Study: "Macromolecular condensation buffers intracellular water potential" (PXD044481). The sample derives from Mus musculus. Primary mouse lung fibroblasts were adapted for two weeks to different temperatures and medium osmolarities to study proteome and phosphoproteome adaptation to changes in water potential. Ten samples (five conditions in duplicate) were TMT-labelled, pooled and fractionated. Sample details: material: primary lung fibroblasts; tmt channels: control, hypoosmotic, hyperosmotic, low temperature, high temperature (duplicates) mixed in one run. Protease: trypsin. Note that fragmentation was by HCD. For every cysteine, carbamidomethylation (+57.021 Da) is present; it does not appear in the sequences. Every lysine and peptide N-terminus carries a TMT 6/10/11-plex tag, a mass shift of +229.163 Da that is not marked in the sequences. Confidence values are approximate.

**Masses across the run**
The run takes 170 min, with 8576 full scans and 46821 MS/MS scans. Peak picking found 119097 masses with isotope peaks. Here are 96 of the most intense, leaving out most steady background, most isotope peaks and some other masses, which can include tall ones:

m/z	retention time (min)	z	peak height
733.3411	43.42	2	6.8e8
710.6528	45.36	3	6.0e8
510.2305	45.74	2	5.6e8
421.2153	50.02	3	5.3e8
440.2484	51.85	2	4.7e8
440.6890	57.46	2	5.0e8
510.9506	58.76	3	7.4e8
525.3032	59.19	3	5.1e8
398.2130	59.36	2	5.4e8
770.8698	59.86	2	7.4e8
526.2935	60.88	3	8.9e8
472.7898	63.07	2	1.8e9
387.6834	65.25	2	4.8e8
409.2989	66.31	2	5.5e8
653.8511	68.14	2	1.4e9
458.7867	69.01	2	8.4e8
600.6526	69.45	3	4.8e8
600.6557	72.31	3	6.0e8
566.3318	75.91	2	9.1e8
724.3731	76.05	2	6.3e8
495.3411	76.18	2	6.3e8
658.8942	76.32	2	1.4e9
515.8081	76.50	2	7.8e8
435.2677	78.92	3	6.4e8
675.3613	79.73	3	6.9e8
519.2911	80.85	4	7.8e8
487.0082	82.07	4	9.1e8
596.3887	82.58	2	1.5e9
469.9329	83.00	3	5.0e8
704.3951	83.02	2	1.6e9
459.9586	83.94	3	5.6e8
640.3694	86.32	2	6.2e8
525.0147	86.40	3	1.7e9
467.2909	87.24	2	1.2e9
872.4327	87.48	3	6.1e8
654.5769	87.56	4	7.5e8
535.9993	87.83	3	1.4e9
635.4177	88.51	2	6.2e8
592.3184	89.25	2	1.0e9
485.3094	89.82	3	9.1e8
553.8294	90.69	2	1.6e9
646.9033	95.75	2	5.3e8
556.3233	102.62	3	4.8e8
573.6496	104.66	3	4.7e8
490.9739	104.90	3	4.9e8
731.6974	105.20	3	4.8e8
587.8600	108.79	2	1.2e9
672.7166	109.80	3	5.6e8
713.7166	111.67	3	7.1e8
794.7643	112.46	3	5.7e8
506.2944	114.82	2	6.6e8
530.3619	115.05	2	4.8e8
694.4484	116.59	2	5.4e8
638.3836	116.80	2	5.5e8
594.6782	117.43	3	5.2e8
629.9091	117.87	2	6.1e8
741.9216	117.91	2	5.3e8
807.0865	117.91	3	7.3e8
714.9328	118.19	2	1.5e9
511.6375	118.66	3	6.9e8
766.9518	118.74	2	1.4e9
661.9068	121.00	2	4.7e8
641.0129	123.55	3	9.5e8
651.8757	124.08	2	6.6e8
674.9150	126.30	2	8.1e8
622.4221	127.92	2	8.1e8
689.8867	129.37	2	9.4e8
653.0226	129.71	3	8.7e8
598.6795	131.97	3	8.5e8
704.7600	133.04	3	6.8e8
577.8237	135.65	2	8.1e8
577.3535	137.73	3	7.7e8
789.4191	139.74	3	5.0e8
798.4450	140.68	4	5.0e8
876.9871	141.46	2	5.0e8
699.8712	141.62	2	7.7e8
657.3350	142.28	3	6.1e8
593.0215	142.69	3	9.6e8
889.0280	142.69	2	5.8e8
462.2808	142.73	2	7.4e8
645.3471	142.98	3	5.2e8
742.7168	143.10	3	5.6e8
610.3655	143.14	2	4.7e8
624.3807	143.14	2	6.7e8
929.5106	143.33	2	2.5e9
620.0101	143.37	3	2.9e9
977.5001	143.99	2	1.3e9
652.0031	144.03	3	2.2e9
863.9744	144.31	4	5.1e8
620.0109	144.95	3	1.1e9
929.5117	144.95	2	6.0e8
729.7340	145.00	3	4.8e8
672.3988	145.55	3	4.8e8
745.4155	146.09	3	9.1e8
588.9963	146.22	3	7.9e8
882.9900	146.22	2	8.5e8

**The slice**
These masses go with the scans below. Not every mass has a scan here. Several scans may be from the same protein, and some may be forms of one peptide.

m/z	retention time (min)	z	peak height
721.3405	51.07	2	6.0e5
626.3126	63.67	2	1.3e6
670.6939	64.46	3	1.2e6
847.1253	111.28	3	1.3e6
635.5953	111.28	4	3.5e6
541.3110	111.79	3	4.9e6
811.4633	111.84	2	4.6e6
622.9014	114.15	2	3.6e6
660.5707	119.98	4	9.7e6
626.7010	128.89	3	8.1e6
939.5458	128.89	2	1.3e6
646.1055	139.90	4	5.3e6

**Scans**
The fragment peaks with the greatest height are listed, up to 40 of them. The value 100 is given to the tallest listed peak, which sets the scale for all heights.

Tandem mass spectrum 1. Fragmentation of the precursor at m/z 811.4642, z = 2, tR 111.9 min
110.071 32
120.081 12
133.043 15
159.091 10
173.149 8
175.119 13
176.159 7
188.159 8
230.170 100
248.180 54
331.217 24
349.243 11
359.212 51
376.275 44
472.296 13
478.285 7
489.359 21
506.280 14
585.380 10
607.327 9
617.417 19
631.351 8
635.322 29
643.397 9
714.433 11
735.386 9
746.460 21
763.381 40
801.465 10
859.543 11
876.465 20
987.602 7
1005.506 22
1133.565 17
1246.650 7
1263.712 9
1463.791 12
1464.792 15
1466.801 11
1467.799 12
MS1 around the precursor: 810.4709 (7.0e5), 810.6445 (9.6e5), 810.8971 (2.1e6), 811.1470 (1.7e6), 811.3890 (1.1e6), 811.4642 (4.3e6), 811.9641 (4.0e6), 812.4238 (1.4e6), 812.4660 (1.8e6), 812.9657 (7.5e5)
ID: EFEQIEQLK
ID confidence: 0.99
Protein: Embigin (Emb, P21995)
Assignments:
immonium F 120.081
whole tag 230.170
a1 331.217
b1 359.212
y1 376.275
a2 478.285
y2 489.359
b2 506.280
a3 607.327
y3 617.417
b3 635.322
a4 735.386
y4 746.460
b4 763.381
y5 859.543
b5 876.465
y6 987.602
b6 1005.506
b7 1133.565
b8 1246.650
y8 1263.712

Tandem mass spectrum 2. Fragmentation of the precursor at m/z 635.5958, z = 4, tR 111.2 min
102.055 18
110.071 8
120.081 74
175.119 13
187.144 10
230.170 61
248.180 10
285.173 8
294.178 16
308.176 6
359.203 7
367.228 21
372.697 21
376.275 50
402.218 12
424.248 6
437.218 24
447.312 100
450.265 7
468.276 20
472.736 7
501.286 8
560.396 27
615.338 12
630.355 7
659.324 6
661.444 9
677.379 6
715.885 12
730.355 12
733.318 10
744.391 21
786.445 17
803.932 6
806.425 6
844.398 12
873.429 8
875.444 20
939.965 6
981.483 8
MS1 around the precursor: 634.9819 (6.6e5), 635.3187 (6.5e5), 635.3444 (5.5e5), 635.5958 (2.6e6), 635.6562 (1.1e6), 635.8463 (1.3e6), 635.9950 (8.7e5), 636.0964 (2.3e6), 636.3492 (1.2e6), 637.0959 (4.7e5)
ID: HTFEEAEKGFDETLAK
ID confidence: 0.99
Protein: Serine/threonine-protein kinase mTOR (Mtor, Q9JLN9)
Assignments:
immonium E 102.055
immonium H 110.071
immonium F 120.081
whole tag 230.170
b3^2 308.176
b1 367.228
b4^2 372.697
y1 376.275
b5^2 437.218
y2 447.312
b2-H2O 450.265
b2 468.276
b6^2 472.736
y3 560.396
b3 615.338
y4 661.444
int. KGFD 677.379
b8^2 715.885
b4 744.391
b5 873.429
b11^2 875.444
b12^2 939.965
b13-H2O^2 981.483

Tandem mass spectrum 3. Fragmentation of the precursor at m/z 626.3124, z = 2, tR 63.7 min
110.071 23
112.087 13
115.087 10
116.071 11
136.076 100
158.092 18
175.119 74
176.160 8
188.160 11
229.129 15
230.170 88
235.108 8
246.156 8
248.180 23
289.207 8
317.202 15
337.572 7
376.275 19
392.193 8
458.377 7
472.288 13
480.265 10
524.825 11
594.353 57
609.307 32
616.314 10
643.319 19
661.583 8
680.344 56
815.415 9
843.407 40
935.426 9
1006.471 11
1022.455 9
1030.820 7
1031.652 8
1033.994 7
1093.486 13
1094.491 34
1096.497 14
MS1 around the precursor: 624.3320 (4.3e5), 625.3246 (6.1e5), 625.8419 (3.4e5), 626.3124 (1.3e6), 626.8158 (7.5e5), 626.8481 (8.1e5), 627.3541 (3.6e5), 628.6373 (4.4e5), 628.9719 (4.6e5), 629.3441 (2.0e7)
ID: SYEAYYAR
ID confidence: 0.99
Protein: Protein TANC2 (Tanc2, A2A690)
Assignments:
immonium R-NH3 112.087
immonium Y 136.076
y1-NH3 158.092
y1 175.119
y2-NH3 229.129
whole tag 230.170
int. AY 235.108
y2 246.156
a1 289.207
b1 317.202
y3-NH3 392.193
b2 480.265
b3 609.307
y5 643.319
b4 680.344
a5 815.415
b5 843.407
y7 935.426
b6 1006.471

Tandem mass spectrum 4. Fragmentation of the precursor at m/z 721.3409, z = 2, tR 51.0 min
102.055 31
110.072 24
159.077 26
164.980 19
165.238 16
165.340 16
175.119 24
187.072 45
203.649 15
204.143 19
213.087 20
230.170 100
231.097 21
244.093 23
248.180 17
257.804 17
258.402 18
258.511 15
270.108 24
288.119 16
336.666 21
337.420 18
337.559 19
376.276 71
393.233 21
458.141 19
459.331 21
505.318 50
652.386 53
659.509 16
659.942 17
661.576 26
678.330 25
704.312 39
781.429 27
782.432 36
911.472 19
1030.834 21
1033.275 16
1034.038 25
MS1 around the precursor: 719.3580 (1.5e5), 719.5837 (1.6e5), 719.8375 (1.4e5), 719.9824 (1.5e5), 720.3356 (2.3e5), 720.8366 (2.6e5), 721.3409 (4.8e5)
ID: none found

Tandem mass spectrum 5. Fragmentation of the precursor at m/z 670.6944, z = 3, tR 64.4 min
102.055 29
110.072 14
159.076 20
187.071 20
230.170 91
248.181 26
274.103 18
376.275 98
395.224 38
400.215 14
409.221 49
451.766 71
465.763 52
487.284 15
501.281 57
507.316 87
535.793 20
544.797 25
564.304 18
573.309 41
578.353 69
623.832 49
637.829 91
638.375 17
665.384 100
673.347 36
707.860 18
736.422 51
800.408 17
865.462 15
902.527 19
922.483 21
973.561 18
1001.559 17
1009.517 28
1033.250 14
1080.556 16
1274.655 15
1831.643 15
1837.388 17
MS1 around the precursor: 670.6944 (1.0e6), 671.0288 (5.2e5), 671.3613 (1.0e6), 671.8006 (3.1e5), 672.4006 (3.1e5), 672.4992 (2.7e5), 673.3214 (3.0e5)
ID: RTENSLASGEASAMK
ID confidence: 0.99
Protein: Spliceosome associated factor 3, U4/U6 recycling protein (Sart3, Q9JLI8)
Assignments:
immonium E 102.055
int. AS 159.076
int. GE 187.071
whole tag 230.170
int. SGE 274.103
y1 376.275
b5-H2O^2 400.215
b5^2 409.221
b6^2 465.763
b7^2 501.281
y2 507.316
b8-H2O^2 535.793
b8^2 544.797
b9-H2O^2 564.304
b9^2 573.309
y3 578.353
b10^2 637.829
y4 665.384
b11^2 673.347
b12-H2O^2 707.860
y5 736.422
b5-NH3 800.408
y6 865.462
y7 922.483
a7 973.561
b7 1001.559
y8 1009.517
y9 1080.556
b10 1274.655

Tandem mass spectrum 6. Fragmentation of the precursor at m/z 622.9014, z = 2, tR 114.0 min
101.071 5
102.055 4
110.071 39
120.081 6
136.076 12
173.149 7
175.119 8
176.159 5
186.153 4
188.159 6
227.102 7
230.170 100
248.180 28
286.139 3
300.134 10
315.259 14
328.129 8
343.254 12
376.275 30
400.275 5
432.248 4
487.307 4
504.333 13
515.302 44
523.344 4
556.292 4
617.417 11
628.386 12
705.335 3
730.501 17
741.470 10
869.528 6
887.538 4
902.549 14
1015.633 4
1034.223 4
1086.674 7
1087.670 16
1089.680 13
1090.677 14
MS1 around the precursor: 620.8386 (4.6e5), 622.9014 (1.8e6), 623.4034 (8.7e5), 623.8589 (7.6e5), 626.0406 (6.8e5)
ID: IGDILQK
ID confidence: 0.35
Other possibilities: LGDILQK [0.30]; LGDLLQK [0.30]
Mass alone cannot separate the I and L versions.
Protein: FYVE, RhoGEF and PH domain-containing protein 1 (Fgd1, P52734) (or a close relative)
Assignments for the first candidate:
immonium Q 101.071
whole tag 230.170
int. GDI 286.139
a1 315.259
b1 343.254
y1 376.275
b2 400.275
a3 487.307
y2 504.333
b3 515.302
y3 617.417
b4 628.386
y4 730.501
b5 741.470
b6 869.528
y6 902.549

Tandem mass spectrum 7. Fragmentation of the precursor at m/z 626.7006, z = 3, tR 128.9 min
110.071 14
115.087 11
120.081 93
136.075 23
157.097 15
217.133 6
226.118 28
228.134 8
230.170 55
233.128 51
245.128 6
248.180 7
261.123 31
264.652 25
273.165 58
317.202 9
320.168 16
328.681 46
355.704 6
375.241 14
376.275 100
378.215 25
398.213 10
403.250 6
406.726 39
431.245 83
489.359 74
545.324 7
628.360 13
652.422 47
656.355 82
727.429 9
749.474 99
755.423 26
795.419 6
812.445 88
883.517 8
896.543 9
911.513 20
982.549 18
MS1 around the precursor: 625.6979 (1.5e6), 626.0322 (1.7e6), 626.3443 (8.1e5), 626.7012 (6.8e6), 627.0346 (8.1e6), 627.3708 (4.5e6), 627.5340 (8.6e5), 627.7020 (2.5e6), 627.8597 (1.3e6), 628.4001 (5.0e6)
ID: SNPQVGVAFPYIK
ID confidence: 0.99
Protein: X-ray repair cross-complementing protein 5 (Xrcc5, P27641)
Assignments:
immonium F 120.081
immonium Y 136.075
int. VG 157.097
int. FP-CO 217.133
int. PQ 226.118
int. QV 228.134
whole tag 230.170
int. PY-CO 233.128
int. FP 245.128
int. PY 261.123
b1 317.202
y4^2 375.241
y1 376.275
a2 403.250
b2 431.245
y2 489.359
a4 628.360
y3 652.422
b4 656.355
a5 727.429
y4 749.474
b5 755.423
b6-NH3 795.419
b6 812.445
a7 883.517
y5 896.543
b7 911.513
b8 982.549

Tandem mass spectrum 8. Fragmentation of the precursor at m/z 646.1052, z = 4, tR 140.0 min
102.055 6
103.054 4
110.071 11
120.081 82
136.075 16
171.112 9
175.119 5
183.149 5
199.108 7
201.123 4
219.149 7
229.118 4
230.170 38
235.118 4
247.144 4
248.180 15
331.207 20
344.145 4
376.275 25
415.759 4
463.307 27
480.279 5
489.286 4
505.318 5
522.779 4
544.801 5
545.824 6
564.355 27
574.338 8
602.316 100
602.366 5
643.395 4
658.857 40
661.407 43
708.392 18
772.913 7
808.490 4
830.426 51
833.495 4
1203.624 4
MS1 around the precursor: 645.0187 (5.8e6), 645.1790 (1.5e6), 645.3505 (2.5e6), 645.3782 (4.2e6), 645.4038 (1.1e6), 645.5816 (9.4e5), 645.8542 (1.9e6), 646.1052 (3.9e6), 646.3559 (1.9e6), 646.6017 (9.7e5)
ID: KNEEEDIVEDLFPTSK as its M+1 isotope
ID confidence: 0.99
Protein: X-ray repair cross-complementing protein 5 (Xrcc5, P27641)
Assignments:
immonium E 102.055
immonium F 120.081
int. PT-CO 171.112
int. PT 199.108
int. DI-CO 201.123
int. DI 229.118
whole tag 230.170
y4^2 331.207
int. VED 344.145
y1 376.275
b3^2 415.759
y2 463.307
b4^2 480.279
b5^2 544.801
y3 564.355
b6^2 602.316
y4-H2O 643.395
b7^2 658.857
y4 661.407
b8^2 708.392
b9^2 772.913
b10^2 830.426
b6 1203.624

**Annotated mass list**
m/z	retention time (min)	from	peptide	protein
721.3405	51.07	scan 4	not assigned	-
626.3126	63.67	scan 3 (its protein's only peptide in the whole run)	SYEAYYAR	Tanc2 (rests on one peptide)
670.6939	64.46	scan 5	RTENSLASGEASAMK	Sart3
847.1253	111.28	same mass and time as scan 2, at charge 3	HTFEEAEKGFDETLAK	Mtor
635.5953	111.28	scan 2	HTFEEAEKGFDETLAK	Mtor
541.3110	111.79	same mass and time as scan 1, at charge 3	EFEQIEQLK	Emb
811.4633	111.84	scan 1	EFEQIEQLK	Emb
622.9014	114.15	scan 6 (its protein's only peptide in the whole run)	IGDILQK (I or L uncertain)	Fgd1 (or a close relative) (rests on one peptide)
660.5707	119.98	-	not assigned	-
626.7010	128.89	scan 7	SNPQVGVAFPYIK	Xrcc5
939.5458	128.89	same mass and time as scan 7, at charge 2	SNPQVGVAFPYIK	Xrcc5
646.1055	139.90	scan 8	KNEEEDIVEDLFPTSK as its M+1 isotope	Xrcc5

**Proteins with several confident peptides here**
- Scans 7 and 8: 2 peptides of X-ray repair cross-complementing protein 5 (Xrcc5, P27641). These scans cover residues 401-413 and 466-481 of its 732 residues.